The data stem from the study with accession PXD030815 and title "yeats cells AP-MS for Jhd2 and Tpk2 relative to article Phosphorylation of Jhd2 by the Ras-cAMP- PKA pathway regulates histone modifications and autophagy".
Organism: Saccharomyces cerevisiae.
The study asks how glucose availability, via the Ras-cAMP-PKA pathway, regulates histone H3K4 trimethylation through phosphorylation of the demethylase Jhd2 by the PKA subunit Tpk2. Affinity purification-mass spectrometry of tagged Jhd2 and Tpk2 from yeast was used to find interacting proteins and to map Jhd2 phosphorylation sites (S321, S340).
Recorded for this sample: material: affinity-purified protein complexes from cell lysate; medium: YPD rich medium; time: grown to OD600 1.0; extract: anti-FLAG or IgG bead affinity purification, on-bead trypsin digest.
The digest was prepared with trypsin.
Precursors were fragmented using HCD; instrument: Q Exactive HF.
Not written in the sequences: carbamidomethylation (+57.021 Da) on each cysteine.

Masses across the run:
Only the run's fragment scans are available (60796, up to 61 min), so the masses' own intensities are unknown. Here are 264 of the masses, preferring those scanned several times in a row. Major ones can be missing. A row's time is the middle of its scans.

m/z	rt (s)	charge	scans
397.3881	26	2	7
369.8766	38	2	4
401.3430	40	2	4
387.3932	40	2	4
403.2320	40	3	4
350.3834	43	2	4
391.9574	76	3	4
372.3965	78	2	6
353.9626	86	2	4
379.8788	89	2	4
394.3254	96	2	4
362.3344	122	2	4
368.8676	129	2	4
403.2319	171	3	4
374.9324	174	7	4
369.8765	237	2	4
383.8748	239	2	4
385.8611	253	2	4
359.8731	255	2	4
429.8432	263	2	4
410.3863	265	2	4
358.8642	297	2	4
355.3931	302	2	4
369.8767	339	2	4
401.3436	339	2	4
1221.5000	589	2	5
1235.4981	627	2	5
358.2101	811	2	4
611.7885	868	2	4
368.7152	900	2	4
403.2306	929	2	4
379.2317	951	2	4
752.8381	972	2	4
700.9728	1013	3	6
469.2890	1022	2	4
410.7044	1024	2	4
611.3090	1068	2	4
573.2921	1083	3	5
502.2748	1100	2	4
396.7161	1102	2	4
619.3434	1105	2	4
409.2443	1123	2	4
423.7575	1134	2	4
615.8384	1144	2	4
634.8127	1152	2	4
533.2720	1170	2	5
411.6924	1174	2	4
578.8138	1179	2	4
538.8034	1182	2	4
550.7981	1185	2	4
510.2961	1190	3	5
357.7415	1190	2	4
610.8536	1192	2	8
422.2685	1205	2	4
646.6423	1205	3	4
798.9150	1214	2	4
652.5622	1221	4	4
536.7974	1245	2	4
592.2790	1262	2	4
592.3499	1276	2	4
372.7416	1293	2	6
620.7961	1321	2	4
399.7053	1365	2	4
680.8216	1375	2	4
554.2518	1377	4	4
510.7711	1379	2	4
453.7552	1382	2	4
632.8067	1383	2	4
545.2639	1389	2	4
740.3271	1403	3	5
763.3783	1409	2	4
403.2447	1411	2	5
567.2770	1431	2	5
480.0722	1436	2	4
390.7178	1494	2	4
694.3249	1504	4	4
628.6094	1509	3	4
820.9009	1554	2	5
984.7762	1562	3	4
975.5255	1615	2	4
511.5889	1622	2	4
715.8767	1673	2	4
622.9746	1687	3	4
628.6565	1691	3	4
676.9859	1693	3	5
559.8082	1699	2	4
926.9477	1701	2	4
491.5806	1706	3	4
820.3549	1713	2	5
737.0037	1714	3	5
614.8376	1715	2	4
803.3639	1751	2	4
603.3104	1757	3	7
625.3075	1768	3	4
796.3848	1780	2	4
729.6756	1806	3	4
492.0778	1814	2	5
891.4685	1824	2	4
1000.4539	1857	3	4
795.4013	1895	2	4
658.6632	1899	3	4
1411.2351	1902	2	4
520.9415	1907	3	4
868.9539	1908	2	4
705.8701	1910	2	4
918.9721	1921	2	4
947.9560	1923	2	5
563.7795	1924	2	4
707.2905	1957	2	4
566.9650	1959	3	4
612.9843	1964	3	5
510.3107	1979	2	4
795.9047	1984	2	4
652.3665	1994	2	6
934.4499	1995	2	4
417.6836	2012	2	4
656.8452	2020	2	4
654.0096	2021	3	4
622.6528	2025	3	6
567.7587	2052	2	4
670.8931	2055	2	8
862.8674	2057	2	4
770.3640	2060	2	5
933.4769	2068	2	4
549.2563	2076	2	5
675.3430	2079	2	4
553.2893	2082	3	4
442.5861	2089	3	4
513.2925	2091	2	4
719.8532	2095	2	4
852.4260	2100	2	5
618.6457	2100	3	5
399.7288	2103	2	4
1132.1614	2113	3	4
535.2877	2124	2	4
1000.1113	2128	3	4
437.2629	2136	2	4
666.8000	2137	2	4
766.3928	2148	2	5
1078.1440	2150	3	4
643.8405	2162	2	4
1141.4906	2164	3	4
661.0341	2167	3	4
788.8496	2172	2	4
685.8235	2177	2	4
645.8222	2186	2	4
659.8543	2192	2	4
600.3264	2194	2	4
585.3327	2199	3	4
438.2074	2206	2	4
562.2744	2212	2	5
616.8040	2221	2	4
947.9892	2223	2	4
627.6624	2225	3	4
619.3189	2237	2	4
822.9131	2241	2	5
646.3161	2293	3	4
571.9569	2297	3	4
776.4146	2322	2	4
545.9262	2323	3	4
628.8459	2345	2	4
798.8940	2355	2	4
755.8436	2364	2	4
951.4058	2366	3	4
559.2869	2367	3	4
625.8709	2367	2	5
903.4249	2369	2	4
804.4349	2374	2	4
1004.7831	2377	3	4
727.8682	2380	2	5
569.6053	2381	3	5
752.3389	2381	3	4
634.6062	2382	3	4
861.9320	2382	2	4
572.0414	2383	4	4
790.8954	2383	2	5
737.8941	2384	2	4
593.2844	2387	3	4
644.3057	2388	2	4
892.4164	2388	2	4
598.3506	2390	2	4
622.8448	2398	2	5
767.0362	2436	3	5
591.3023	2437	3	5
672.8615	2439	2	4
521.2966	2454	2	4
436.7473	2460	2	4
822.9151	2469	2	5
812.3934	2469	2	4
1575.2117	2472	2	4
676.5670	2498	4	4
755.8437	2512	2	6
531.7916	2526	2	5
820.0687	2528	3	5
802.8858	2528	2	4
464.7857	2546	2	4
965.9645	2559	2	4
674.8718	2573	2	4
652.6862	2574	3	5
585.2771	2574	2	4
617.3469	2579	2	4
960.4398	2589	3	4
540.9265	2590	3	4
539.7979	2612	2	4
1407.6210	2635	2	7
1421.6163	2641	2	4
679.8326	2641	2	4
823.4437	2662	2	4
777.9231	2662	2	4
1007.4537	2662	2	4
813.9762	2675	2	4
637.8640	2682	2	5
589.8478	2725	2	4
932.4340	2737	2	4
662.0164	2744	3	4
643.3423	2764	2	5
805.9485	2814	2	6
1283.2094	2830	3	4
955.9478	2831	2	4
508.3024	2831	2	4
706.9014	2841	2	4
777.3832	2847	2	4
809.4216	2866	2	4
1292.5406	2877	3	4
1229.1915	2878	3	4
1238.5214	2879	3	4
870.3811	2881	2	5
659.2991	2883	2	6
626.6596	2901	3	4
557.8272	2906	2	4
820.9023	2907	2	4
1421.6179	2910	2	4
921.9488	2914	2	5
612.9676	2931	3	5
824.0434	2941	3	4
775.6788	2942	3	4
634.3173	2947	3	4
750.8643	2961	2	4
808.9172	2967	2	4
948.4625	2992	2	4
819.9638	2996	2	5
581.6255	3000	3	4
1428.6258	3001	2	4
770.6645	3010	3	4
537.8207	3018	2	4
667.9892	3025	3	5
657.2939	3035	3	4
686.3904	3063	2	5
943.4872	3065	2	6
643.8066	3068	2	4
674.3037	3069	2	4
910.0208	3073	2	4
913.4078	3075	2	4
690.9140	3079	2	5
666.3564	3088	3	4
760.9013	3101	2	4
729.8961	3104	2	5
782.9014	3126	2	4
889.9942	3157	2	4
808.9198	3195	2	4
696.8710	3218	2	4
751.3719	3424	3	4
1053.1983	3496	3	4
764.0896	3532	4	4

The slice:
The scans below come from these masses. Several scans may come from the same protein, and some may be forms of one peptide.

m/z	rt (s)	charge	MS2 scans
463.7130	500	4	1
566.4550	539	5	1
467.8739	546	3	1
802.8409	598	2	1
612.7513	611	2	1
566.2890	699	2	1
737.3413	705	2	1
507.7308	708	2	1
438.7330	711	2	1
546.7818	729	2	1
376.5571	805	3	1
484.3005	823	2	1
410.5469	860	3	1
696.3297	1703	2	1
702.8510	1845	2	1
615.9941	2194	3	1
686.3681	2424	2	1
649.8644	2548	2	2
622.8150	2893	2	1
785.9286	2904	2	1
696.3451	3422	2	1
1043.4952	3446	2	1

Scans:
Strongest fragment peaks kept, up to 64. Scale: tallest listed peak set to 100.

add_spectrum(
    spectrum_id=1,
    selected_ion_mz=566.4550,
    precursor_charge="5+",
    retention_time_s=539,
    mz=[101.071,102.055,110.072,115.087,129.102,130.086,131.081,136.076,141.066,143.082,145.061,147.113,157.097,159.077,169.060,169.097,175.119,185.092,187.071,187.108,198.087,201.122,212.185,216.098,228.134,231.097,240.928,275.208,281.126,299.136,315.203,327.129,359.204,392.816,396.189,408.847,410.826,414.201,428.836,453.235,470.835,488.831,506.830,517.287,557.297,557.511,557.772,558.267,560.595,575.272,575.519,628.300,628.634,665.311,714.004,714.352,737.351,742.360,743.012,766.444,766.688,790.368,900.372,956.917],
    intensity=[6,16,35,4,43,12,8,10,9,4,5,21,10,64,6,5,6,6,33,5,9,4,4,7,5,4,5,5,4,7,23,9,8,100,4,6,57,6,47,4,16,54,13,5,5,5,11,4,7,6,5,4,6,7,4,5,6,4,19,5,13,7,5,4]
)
Rank 1: DAEGSAASEQSHSHSHSDEISHNIPAK (90%)
Matched peaks:
ion	m/z
y1 +K	147.113
y3 +PA	315.203
y17^3+	628.300
y19^3+ +EQ	714.004
y20^3+ +S	743.012
y21^3+ +A	766.688
y22^3+ +A	790.368
b2 +DA	187.071
y1-18	129.102
y1-17	130.086
y2-17	201.122
b2-18	169.060
a2	159.077
int. GSA-18	198.087
int. GSA	216.098
Imm-Q	101.071
Imm-E	102.055
Imm-H	110.072
y17^3+ iso1	628.634

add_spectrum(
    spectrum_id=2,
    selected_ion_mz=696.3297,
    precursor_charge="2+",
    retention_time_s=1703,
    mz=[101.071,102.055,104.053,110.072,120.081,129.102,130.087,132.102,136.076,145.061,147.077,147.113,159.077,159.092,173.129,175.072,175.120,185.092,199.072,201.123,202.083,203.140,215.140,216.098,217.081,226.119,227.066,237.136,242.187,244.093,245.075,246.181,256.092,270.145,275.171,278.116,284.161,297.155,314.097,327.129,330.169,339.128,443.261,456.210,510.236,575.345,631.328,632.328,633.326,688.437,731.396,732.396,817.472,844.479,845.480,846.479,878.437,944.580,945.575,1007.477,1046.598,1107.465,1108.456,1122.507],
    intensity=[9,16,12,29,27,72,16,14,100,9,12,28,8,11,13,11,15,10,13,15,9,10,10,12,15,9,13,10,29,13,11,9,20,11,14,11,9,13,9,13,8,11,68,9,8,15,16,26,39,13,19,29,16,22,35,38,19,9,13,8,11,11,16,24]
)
Rank 1: EDSNEELSELVK (90%)
Matched peaks:
ion	m/z
y1 +K	147.113
y2 +V	246.181
y5 +SEL	575.345
y6 +L	688.437
y7 +E	817.472
b2 +ED	245.075
y1-18	129.102
y1-17	130.087
b2-18	227.066
b3-18	314.097
a1	102.055
a2	217.081

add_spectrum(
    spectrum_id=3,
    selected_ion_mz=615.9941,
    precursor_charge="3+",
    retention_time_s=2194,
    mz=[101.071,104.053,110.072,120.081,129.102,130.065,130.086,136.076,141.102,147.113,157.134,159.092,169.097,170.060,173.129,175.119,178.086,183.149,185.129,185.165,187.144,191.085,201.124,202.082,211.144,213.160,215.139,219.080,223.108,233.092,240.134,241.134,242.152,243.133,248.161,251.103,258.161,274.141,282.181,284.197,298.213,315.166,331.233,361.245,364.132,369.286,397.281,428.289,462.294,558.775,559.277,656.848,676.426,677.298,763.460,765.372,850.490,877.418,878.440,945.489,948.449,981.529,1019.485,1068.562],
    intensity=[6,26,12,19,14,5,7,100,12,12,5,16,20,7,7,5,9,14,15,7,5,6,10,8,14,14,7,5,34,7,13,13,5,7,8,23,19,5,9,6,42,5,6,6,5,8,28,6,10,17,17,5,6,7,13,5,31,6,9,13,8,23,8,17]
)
Rank 1: unidentified

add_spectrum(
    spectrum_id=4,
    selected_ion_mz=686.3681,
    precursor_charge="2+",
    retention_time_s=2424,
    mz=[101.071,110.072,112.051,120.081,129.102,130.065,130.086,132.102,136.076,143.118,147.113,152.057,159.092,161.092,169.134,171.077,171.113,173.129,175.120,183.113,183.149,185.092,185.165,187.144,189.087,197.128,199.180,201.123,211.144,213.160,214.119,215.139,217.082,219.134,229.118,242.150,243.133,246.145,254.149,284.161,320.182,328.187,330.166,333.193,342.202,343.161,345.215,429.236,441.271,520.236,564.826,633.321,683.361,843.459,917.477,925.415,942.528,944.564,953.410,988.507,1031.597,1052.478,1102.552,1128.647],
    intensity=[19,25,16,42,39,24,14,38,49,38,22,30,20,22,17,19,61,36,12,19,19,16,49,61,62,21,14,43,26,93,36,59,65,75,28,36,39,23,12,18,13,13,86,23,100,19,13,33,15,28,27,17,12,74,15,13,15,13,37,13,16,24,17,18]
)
Rank 1: VAVNADELQVWK (90%)
Matched peaks:
ion	m/z
y1 +K	147.113
y2 +W	333.193
y7	917.477
y8 +A	988.507
y9 +N	1102.552
b2 +VA	171.113
y1-18	129.102
y1-17	130.086
a2	143.118
Imm-Q	101.071
Imm-W	159.092

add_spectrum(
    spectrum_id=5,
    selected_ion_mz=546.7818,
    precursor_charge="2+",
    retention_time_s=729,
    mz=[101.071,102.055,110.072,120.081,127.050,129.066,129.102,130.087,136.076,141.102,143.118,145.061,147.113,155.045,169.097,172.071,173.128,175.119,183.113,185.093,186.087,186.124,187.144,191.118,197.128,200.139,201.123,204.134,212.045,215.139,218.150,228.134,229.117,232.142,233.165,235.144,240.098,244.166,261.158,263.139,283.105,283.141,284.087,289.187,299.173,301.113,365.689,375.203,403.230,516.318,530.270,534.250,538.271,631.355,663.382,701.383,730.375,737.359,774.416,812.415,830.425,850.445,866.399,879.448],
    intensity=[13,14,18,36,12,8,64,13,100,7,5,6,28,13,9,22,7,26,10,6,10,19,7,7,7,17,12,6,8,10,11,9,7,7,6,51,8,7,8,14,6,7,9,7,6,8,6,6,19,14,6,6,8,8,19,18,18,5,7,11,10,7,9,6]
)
Rank 1: YVEPENTLK (90%)
Matched peaks:
ion	m/z
y1 +K	147.113
y6	701.383
y7 +E	830.425
b2 +YV	263.139
y1-18	129.102
y1-17	130.087
y7-18	812.415
a2	235.144
p-17^2+	538.271
Imm-E	102.055
Imm-Y	136.076

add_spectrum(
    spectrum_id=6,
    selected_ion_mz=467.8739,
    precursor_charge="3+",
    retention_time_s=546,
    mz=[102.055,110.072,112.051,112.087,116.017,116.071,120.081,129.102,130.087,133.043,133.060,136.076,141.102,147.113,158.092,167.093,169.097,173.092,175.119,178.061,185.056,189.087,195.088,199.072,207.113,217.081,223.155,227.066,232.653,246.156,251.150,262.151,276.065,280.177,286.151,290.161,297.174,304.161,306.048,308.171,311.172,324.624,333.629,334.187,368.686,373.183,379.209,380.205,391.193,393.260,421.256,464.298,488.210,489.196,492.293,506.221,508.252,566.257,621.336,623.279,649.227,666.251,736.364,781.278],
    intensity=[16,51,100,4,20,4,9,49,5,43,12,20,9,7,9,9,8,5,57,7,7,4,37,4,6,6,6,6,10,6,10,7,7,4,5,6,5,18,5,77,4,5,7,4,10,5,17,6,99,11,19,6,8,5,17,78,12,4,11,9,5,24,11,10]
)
Rank 1: IGHLAEDCDSER (99%)
Matched peaks:
ion	m/z
y1 +R	175.119
y2 +E	304.161
y3 +S	391.193
y4 +D	506.221
y5 +C	666.251
y5^2+	333.629
y6 +D	781.278
b3 +IGH	308.171
b4 +L	421.256
b5 +A	492.293
b6 +E	621.336
b6^2+	311.172
b7 +D	736.364
b7^2+	368.686
y1-17	158.092
y2-18	286.151
y3-18	373.183
y4-18	488.210
y4-17	489.196
y5-17	649.227
y5-18^2+	324.624
b3-18	290.161
a3	280.177
a4	393.260
a5	464.298
int. GH-28	167.093
int. SE-28	189.087
int. GH	195.088
int. SE-18	199.072
int. SE	217.081
int. HL-28	223.155
int. HL	251.150
int. DC	276.065
int. GHLA	379.209
Imm-E	102.055
Imm-H	110.072
Imm-R-17	112.087
Imm-C(cam)	133.043

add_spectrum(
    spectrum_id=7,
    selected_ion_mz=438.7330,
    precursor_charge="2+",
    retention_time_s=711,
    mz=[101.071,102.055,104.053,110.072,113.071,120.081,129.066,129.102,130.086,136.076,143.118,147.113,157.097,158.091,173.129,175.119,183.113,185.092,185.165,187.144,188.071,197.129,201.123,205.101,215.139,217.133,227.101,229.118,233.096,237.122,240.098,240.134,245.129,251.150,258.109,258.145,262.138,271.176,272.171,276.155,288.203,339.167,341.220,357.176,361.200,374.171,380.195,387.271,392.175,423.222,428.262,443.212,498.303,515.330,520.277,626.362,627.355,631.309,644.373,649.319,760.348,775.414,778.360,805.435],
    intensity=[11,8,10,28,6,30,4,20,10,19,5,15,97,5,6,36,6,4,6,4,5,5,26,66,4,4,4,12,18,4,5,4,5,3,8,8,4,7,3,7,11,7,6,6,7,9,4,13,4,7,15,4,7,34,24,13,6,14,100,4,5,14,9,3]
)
Rank 1: TMEQVIR (99%)
Matched peaks:
ion	m/z
y1 +R	175.119
y2 +I	288.203
y3 +V	387.271
y4 +Q	515.330
y5 +E	644.373
y6 +M	775.414
b2 +TM	233.096
y1-17	158.091
y2-17	271.176
y4-17	498.303
y5-18	626.362
a2	205.101
int. EQV-18	339.167
int. QVI	341.220
int. EQV	357.176
Imm-Q	101.071
Imm-E	102.055
Imm-M	104.053

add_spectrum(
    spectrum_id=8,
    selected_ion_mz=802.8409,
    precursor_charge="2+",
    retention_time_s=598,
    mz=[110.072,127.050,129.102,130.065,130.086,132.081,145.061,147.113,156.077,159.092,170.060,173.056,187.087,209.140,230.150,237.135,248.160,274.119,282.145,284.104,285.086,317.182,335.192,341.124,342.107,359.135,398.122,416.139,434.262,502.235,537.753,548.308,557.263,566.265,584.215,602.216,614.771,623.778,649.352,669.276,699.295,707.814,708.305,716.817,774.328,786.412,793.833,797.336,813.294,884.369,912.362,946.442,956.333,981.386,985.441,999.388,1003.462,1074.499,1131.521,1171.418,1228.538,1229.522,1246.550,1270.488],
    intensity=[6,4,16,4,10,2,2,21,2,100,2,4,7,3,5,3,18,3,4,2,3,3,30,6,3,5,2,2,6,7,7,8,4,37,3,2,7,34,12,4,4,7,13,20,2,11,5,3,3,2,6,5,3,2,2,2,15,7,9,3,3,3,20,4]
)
Rank 1: GDWN(deam)GAGCHTNVSTK (99%)
Matched peaks:
ion	m/z
y1 +K	147.113
y2 +T	248.160
y3 +S	335.192
y4 +V	434.262
y5 +N	548.308
y6 +T	649.352
y7 +H	786.412
y8 +C	946.442
y9 +G	1003.462
y9^2+	502.235
y10 +A	1074.499
y10^2+	537.753
y11 +G	1131.521
y11^2+	566.265
y12 +N(deam)	1246.550
y12^2+	623.778
y13^2+ +W	716.817
y14^2+ +D	774.328
b2 +GD	173.056
b3 +W	359.135
b6 +N(deam)GA	602.216
b9 +GCH	956.333
b11 +TN	1171.418
b12 +V	1270.488
y1-18	129.102
y1-17	130.086
y2-18	230.150
y3-18	317.182
y11-18^2+	557.263
y12-18	1228.538
y12-17	1229.522
y12-18^2+	614.771
y13-18^2+	707.814
y13-17^2+	708.305
b3-18	341.124
b6-18	584.215
a2	145.061
p-18^2+	793.833
Imm-H	110.072
Imm-W	159.092

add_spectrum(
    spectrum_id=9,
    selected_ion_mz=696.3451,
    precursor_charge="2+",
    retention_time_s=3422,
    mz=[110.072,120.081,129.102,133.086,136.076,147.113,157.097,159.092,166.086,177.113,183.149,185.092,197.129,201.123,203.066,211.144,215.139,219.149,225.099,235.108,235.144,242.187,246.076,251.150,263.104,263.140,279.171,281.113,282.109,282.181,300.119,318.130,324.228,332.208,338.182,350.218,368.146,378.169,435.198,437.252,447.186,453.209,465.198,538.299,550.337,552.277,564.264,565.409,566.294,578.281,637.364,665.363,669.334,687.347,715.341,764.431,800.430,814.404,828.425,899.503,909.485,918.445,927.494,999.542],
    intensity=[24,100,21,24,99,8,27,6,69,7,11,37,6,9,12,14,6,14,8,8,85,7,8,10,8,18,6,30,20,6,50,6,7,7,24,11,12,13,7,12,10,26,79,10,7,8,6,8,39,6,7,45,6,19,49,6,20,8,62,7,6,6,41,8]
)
Rank 1: YVDLSHIVPSDF (99%)
Matched peaks:
ion	m/z
y1 +F	166.086
y2 +D	281.113
y3 +S	368.146
y4 +P	465.198
y5 +V	564.264
y7 +HI	814.404
b2 +YV	263.140
b3 +D	378.169
b5 +LS	578.281
b6 +H	715.341
b7 +I	828.425
b8 +V	927.494
y2-18	263.104
y4-18	447.186
b8-18	909.485
a2	235.144
a7	800.430
a8	899.503
p-18^2+	687.347
int. PS-28	157.097
int. PS	185.092
int. VP	197.129
int. LS	201.123
int. SD	203.066
int. SH	225.099
int. HI	251.150
int. PSD-18	282.109
int. PSD	300.119
int. LSH	338.182
int. HIV	350.218
int. SHIV	437.252
int. DLSH	453.209
Imm-H	110.072
Imm-F	120.081
Imm-Y	136.076

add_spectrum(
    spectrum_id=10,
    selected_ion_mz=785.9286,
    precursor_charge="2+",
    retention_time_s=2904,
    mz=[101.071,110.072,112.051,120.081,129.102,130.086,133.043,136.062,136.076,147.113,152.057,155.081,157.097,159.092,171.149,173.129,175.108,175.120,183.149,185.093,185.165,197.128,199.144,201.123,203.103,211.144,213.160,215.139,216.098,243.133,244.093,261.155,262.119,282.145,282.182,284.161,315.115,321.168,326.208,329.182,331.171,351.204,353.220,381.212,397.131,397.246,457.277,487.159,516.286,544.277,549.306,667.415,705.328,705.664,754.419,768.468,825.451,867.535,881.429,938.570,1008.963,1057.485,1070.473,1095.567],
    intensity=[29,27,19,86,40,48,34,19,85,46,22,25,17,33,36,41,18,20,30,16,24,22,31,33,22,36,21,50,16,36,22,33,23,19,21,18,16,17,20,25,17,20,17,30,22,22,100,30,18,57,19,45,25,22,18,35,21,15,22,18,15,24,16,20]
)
Rank 1: ELFNEAVTPLPVNK (99%)
Matched peaks:
ion	m/z
y1 +K	147.113
y2 +N	261.155
y4 +PV	457.277
y6 +PL	667.415
y7 +T	768.468
y8 +V	867.535
y9 +A	938.570
b2 +EL	243.133
y1-18	129.102
y1-17	130.086
a2	215.139
Imm-F	120.081

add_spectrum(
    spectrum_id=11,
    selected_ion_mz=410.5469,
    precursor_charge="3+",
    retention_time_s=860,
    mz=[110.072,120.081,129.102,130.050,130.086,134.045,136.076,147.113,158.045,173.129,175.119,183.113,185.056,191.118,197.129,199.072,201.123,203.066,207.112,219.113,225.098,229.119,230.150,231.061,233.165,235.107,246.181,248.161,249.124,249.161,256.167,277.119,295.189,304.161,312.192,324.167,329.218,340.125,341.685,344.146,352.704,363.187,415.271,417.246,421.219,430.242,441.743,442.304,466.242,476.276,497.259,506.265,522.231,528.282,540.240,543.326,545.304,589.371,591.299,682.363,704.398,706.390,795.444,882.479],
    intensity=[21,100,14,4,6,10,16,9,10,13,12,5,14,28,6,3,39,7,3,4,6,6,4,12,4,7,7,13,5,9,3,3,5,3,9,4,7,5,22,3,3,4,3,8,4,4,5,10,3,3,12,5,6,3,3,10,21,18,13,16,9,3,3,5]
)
Rank 1: AFESLHQLER (99%)
Matched peaks:
ion	m/z
y1 +R	175.119
y2 +E	304.161
y3 +L	417.246
y4 +Q	545.304
y5 +H	682.363
y5^2+	341.685
y6 +L	795.444
y7 +S	882.479
y7^2+	441.743
y8^2+ +E	506.265
b2 +AF	219.113
y4-17	528.282
y8-18^2+	497.259
a2	191.118
int. SL-28	173.129
int. SL-18	183.113
int. SL	201.123
int. FE-28	249.124
int. FE	277.119
int. SLHQ	466.242
Imm-H	110.072
Imm-F	120.081

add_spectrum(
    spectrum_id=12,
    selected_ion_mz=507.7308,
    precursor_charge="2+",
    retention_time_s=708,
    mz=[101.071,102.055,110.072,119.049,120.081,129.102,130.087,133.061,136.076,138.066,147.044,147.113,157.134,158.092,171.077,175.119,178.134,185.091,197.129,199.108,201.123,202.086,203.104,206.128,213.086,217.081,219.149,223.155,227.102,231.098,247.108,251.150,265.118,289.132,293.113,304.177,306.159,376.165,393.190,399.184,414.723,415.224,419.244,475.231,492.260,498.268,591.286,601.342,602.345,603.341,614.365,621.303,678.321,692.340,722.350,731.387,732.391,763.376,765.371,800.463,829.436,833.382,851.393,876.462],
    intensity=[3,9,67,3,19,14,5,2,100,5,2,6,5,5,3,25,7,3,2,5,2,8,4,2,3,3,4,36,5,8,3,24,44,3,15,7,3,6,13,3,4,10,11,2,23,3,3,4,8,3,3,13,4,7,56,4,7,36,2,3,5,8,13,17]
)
Rank 1: YETEVSMR (99%)
Matched peaks:
ion	m/z
y1 +R	175.119
y2 +M	306.159
y3 +S	393.190
y4 +V	492.260
y5 +E	621.303
y6 +T	722.350
y7 +E	851.393
b2 +YE	293.113
y1-17	158.092
y2-17	289.132
y3-17	376.165
y4-17	475.231
y7-18	833.382
a2	265.118
int. ET-28	203.104
int. ET-18	213.086
int. ET	231.098
Imm-E	102.055
Imm-Y	136.076

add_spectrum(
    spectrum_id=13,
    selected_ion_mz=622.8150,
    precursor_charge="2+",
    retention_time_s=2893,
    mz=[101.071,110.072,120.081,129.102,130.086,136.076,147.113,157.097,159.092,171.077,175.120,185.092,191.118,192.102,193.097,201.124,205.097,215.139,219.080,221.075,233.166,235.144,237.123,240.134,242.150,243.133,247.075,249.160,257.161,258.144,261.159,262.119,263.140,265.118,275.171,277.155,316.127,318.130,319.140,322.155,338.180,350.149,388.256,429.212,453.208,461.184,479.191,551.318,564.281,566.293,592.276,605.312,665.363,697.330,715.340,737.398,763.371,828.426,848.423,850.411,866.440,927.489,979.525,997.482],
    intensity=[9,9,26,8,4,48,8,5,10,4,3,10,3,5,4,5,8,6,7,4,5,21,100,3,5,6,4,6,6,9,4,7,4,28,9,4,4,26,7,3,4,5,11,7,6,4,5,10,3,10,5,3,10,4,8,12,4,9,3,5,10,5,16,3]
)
Rank 1: YVDLSHIVPSD (40%); or none of these (60%)
Matched peaks:
ion	m/z
y2 +SD	221.075
y3 +P	318.130
b2 +YV	263.140
b6	715.340
b7 +I	828.426
b8 +V	927.489
b6-18	697.330
a2	235.144
int. LSH	338.180
int. DLSH	453.208
Imm-H	110.072
Imm-Y	136.076

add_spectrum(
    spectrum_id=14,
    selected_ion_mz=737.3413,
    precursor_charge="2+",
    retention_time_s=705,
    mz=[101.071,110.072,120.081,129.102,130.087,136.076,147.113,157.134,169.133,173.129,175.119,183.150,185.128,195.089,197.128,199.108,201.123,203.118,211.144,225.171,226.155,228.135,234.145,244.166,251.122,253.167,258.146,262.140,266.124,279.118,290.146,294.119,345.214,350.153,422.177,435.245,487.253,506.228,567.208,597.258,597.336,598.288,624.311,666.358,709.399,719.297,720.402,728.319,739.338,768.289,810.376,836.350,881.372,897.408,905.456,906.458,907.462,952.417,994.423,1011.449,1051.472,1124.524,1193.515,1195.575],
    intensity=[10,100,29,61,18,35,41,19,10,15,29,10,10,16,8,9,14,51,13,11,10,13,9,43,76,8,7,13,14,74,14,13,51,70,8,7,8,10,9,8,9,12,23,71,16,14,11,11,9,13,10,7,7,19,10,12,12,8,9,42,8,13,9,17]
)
Rank 1: FMAINSADHNEPK (99%)
Matched peaks:
ion	m/z
y1 +K	147.113
y2 +P	244.166
y4 +NE	487.253
y5 +H	624.311
y6 +D	739.338
y7 +A	810.376
y8 +S	897.408
y9 +N	1011.449
y9^2+	506.228
y10 +I	1124.524
y11 +A	1195.575
y11^2+	598.288
b2 +FM	279.118
b3 +A	350.153
y1-18	129.102
y1-17	130.087
y2-18	226.155
y9-17	994.423
a2	251.122
int. AI-28	157.134
int. AI	185.128
int. IN	228.135
Imm-H	110.072
Imm-F	120.081

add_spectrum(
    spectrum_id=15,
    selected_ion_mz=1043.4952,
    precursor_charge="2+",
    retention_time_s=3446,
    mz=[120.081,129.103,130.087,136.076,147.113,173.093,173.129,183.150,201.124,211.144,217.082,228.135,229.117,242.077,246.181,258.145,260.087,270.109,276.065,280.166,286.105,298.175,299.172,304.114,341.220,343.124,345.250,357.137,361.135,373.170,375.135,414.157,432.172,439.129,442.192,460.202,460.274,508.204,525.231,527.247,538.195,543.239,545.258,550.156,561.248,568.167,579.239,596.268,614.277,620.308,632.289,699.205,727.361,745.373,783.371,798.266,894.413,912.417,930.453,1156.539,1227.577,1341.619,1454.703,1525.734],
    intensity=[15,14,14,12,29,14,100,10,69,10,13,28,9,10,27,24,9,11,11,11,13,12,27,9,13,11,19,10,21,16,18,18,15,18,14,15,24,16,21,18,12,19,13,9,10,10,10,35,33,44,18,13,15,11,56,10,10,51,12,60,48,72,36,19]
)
Rank 1: SLGSDTALNALMEYCDVVK (99%)
Matched peaks:
ion	m/z
y1 +K	147.113
y2 +V	246.181
y3 +V	345.250
y4 +D	460.274
y5 +C	620.308
y6 +Y	783.371
y7 +E	912.417
y9 +LM	1156.539
y10 +A	1227.577
y11 +N	1341.619
y12 +L	1454.703
y13 +A	1525.734
b2 +SL	201.124
b3 +G	258.145
b5 +SD	460.202
b6 +T	561.248
b7 +A	632.289
b8 +L	745.373
b10 +NA	930.453
y1-18	129.103
y1-17	130.087
b5-18	442.192
b6-18	543.239
b7-18	614.277
b8-18	727.361
a2	173.129
int. TA	173.093
int. DT	217.082
int. LN	228.135
int. GSD-18	242.077
int. GSD	260.087
int. CD	276.065
int. SDT-18	286.105
int. ALN	299.172
int. SDT	304.114
int. GSDT	361.135
int. LGSD	373.170
int. CDV	375.135
int. YCD	439.129
int. YCDV	538.195
int. EYCD	568.167
Imm-Y	136.076

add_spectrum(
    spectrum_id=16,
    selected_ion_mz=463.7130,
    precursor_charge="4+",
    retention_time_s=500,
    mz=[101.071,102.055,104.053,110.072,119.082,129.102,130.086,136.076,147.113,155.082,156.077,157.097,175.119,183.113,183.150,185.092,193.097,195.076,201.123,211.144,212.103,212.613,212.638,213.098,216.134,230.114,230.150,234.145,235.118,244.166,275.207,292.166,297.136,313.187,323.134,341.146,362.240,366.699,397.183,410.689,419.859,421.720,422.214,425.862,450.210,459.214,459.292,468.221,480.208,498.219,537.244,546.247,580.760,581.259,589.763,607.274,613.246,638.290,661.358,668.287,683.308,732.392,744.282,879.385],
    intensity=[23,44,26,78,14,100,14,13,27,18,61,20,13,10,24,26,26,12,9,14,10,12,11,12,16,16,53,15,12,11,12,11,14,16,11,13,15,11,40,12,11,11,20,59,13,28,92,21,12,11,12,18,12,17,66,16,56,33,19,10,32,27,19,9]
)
Rank 1: EEKEDMETQASDPSKK (90%)
Matched peaks:
ion	m/z
y1 +K	147.113
y2 +K	275.207
y3 +S	362.240
y4 +P	459.292
y4^2+	230.150
y6 +SD	661.358
y7 +A	732.392
y7^2+	366.699
y1-18	129.102
y1-17	130.086
y8-18^2+	421.720
y8-17^2+	422.214
b3-18^2+	185.092
b4-18	498.219
b5-18	613.246
b6-18	744.282
a1	102.055
p-18^4+	459.214
int. PSK	313.187
Imm-Q	101.071
Imm-M	104.053

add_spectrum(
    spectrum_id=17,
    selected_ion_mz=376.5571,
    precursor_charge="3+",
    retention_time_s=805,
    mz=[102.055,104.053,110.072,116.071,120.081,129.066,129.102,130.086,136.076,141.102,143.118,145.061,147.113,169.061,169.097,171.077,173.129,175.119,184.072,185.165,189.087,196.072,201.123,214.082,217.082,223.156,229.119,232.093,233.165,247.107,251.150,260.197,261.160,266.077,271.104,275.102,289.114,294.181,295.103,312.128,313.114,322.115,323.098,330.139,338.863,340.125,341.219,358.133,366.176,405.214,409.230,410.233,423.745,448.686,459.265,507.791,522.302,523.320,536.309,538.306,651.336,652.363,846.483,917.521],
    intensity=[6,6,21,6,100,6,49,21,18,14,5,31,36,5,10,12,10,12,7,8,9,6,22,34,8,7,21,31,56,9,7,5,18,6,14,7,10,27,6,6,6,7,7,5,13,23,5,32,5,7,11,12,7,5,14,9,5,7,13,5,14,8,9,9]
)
Rank 1: LPAFERPAVK (90%)
Matched peaks:
ion	m/z
y1 +K	147.113
y7	846.483
y7^2+	423.745
y8 +A	917.521
y8^2+	459.265
y9^2+ +P	507.791
y9^3+	338.863
y1-18	129.102
y1-17	130.086
Imm-E	102.055
Imm-F	120.081

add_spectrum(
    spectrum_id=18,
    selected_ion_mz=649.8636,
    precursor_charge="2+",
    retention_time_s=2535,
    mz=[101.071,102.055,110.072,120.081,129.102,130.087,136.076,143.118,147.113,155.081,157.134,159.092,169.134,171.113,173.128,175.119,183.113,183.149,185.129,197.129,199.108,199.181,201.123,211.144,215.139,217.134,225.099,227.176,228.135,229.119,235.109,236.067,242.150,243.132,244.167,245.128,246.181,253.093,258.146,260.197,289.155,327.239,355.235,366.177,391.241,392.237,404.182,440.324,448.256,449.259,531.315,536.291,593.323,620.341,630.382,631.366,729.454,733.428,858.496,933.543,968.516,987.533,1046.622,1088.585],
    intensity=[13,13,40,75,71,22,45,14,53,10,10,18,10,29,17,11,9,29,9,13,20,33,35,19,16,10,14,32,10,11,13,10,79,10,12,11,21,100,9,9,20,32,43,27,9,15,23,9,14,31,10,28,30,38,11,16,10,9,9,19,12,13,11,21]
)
Rank 1: IPTEEVVAEALK (99%)
Matched peaks:
ion	m/z
y1 +K	147.113
y2 +L	260.197
y5 +AEA	531.315
y6 +V	630.382
y7 +V	729.454
y8 +E	858.496
y9 +E	987.533
y10 +T	1088.585
y11^2+ +P	593.323
b2 +IP	211.144
y1-18	129.102
y1-17	130.087
a2	183.149
Imm-E	102.055

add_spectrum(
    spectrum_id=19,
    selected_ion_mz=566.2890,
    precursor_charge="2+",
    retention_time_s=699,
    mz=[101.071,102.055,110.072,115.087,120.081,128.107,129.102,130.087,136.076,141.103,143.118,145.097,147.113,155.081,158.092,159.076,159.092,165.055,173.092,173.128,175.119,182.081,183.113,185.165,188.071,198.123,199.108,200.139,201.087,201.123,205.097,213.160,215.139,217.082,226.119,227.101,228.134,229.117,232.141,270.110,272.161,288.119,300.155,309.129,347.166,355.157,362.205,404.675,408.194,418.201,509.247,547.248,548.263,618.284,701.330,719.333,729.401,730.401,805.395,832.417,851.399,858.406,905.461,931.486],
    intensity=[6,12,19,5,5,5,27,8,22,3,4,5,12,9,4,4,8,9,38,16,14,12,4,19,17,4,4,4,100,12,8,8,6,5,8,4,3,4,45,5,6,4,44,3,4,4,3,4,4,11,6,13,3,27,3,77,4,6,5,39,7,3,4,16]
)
Rank 1: AEVITAEADGR (90%)
Matched peaks:
ion	m/z
y1 +R	175.119
y2 +G	232.141
y3 +D	347.166
y4 +A	418.201
y5 +E	547.248
y6 +A	618.284
y7 +T	719.333
y8 +I	832.417
y9 +V	931.486
b2 +AE	201.087
b3 +V	300.155
y1-17	158.092
y8-17^2+	408.194
a2	173.092
a3	272.161
int. VI-28	185.165
int. EV-28	201.123
int. VI	213.160
int. IT	215.139
int. EV	229.117
Imm-E	102.055

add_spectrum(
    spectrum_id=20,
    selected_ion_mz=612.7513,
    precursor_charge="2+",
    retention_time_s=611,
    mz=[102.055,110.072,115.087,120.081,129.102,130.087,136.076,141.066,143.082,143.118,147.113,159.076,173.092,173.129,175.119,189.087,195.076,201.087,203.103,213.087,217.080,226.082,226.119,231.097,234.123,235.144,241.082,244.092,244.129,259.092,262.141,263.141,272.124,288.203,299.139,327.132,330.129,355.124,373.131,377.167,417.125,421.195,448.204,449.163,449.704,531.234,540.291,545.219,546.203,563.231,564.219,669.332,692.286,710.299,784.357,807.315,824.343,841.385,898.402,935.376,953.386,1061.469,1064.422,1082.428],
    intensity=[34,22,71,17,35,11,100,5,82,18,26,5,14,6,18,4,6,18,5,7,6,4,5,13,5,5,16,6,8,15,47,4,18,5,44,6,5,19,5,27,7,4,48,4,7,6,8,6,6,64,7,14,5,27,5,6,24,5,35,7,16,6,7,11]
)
Rank 1: AAEENFN(deam)ADDK (99%)
Matched peaks:
ion	m/z
y1 +K	147.113
y2 +D	262.141
y3 +D	377.167
y4 +A	448.204
y5 +N(deam)	563.231
y6 +F	710.299
y7 +N	824.343
y8 +E	953.386
y9 +E	1082.428
b2 +AA	143.082
b3 +E	272.124
y1-18	129.102
y1-17	130.087
y5-18	545.219
y5-17	546.203
y6-18	692.286
y7-17	807.315
y8-18	935.376
y9-18	1064.422
a2	115.087
a3	244.129
int. AE-28	173.092
int. AE	201.087
int. EN-18	226.082
int. EE-28	231.097
int. EE-18	241.082
int. EN	244.092
int. EE	259.092
int. AEE	330.129
int. N(deam)ADD	417.125
int. FN(deam)AD	449.163
Imm-E	102.055
Imm-F	120.081

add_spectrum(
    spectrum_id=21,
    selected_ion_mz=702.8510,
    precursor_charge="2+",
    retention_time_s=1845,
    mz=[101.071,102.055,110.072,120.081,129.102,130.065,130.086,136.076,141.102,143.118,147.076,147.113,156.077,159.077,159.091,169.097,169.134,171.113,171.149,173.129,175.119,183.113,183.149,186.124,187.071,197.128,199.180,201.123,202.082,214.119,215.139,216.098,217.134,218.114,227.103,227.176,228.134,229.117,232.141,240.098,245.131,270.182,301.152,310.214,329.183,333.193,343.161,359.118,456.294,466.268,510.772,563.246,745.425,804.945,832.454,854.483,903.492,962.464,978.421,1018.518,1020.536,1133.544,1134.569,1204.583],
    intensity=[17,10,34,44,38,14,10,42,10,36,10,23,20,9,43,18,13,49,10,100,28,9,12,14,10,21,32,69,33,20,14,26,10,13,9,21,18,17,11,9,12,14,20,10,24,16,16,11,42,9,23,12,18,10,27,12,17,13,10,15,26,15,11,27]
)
Rank 1: SIADDASSAELLGR (99%)
Matched peaks:
ion	m/z
y1 +R	175.119
y2 +G	232.141
y7	745.425
y8 +S	832.454
y9 +A	903.492
y10 +D	1018.518
y11 +D	1133.544
y12 +A	1204.583
b2 +SI	201.123
b2-18	183.113
a2	173.129
Imm-E	102.055

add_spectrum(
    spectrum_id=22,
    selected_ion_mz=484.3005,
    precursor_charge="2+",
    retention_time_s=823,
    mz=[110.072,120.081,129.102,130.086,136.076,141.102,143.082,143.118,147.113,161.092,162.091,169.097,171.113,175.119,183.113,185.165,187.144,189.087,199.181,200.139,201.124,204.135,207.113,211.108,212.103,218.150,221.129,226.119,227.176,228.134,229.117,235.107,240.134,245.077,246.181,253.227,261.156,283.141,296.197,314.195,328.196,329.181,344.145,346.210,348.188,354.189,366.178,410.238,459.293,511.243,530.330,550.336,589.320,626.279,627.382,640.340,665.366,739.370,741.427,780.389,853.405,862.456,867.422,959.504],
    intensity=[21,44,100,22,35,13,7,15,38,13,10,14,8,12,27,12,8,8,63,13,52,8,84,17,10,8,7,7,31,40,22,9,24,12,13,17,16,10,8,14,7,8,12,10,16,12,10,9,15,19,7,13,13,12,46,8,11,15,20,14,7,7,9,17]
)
Rank 1: ILNPALQAK (99%)
Matched peaks:
ion	m/z
y1 +K	147.113
y2 +A	218.150
y3 +Q	346.210
y4 +L	459.293
y5 +A	530.330
y6 +P	627.382
y6^2+	314.195
y7 +N	741.427
b2 +IL	227.176
y1-18	129.102
y1-17	130.086
y2-18	200.139
y2-17	201.124
y3-18	328.196
y3-17	329.181
a2	199.181
int. NPA	283.141
int. PALQ	410.238

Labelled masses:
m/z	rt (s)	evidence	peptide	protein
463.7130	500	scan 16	EEKEDMETQASDPSKK	RPC53
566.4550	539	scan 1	DAEGSAASEQSHSHSHSDEISHNIPAK	ELP4
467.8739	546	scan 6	IGHLAEDCDSER	GIS2
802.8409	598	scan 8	GDWN(deam)GAGCHTNVSTK	GLN1
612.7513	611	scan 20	AAEENFN(deam)ADDK	PFK2
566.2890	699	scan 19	AEVITAEADGR	PFK2
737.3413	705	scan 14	FMAINSADHNEPK	PFK2
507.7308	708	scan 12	YETEVSMR	PFK2
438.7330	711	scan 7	TMEQVIR	HOM3
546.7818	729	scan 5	YVEPENTLK	RUP1
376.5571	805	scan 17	LPAFERPAVK	RPC53
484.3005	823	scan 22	ILNPALQAK	HOM3
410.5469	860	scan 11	AFESLHQLER	PFK2
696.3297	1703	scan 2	EDSNEELSELVK	VPS27
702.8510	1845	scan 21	SIADDASSAELLGR	RPC53
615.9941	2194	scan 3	unknown	-
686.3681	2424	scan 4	VAVNADELQVWK	HOM3
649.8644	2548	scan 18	IPTEEVVAEALK	RUP1
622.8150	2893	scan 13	YVDLSHIVPSD (only a guess)	HOM3, if the peptide is right
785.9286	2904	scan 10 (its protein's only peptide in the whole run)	ELFNEAVTPLPVNK	SSL1 (rests on one peptide)
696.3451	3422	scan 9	YVDLSHIVPSDF	HOM3
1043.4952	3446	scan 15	SLGSDTALNALMEYCDVVK	PFK2

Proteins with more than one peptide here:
- Scans 4, 7, 9 and 22: 4 peptides of Aspartokinase (HOM3, P10869). These scans cover residues 101-109, 167-178, 242-253 and 295-301 of its 527 residues. Scan 13 may belong here too.
- Scans 5 and 18: 2 peptides of UBA domain-containing protein RUP1 (RUP1, Q12242). These scans cover residues 373-381 and 607-618 of its 671 residues.
- Scans 11, 12, 14, 15, 19 and 20: 6 peptides of ATP-dependent 6-phosphofructokinase subunit beta (PFK2, P16862). These scans cover residues 568-580, 689-698, 727-745, 833-843, 891-901 and 928-935 of its 959 residues.
- Scans 16, 17 and 21: 3 peptides of DNA-directed RNA polymerase III subunit RPC4 (RPC53, P25441). These scans cover residues 313-338 and 398-411 of its 422 residues.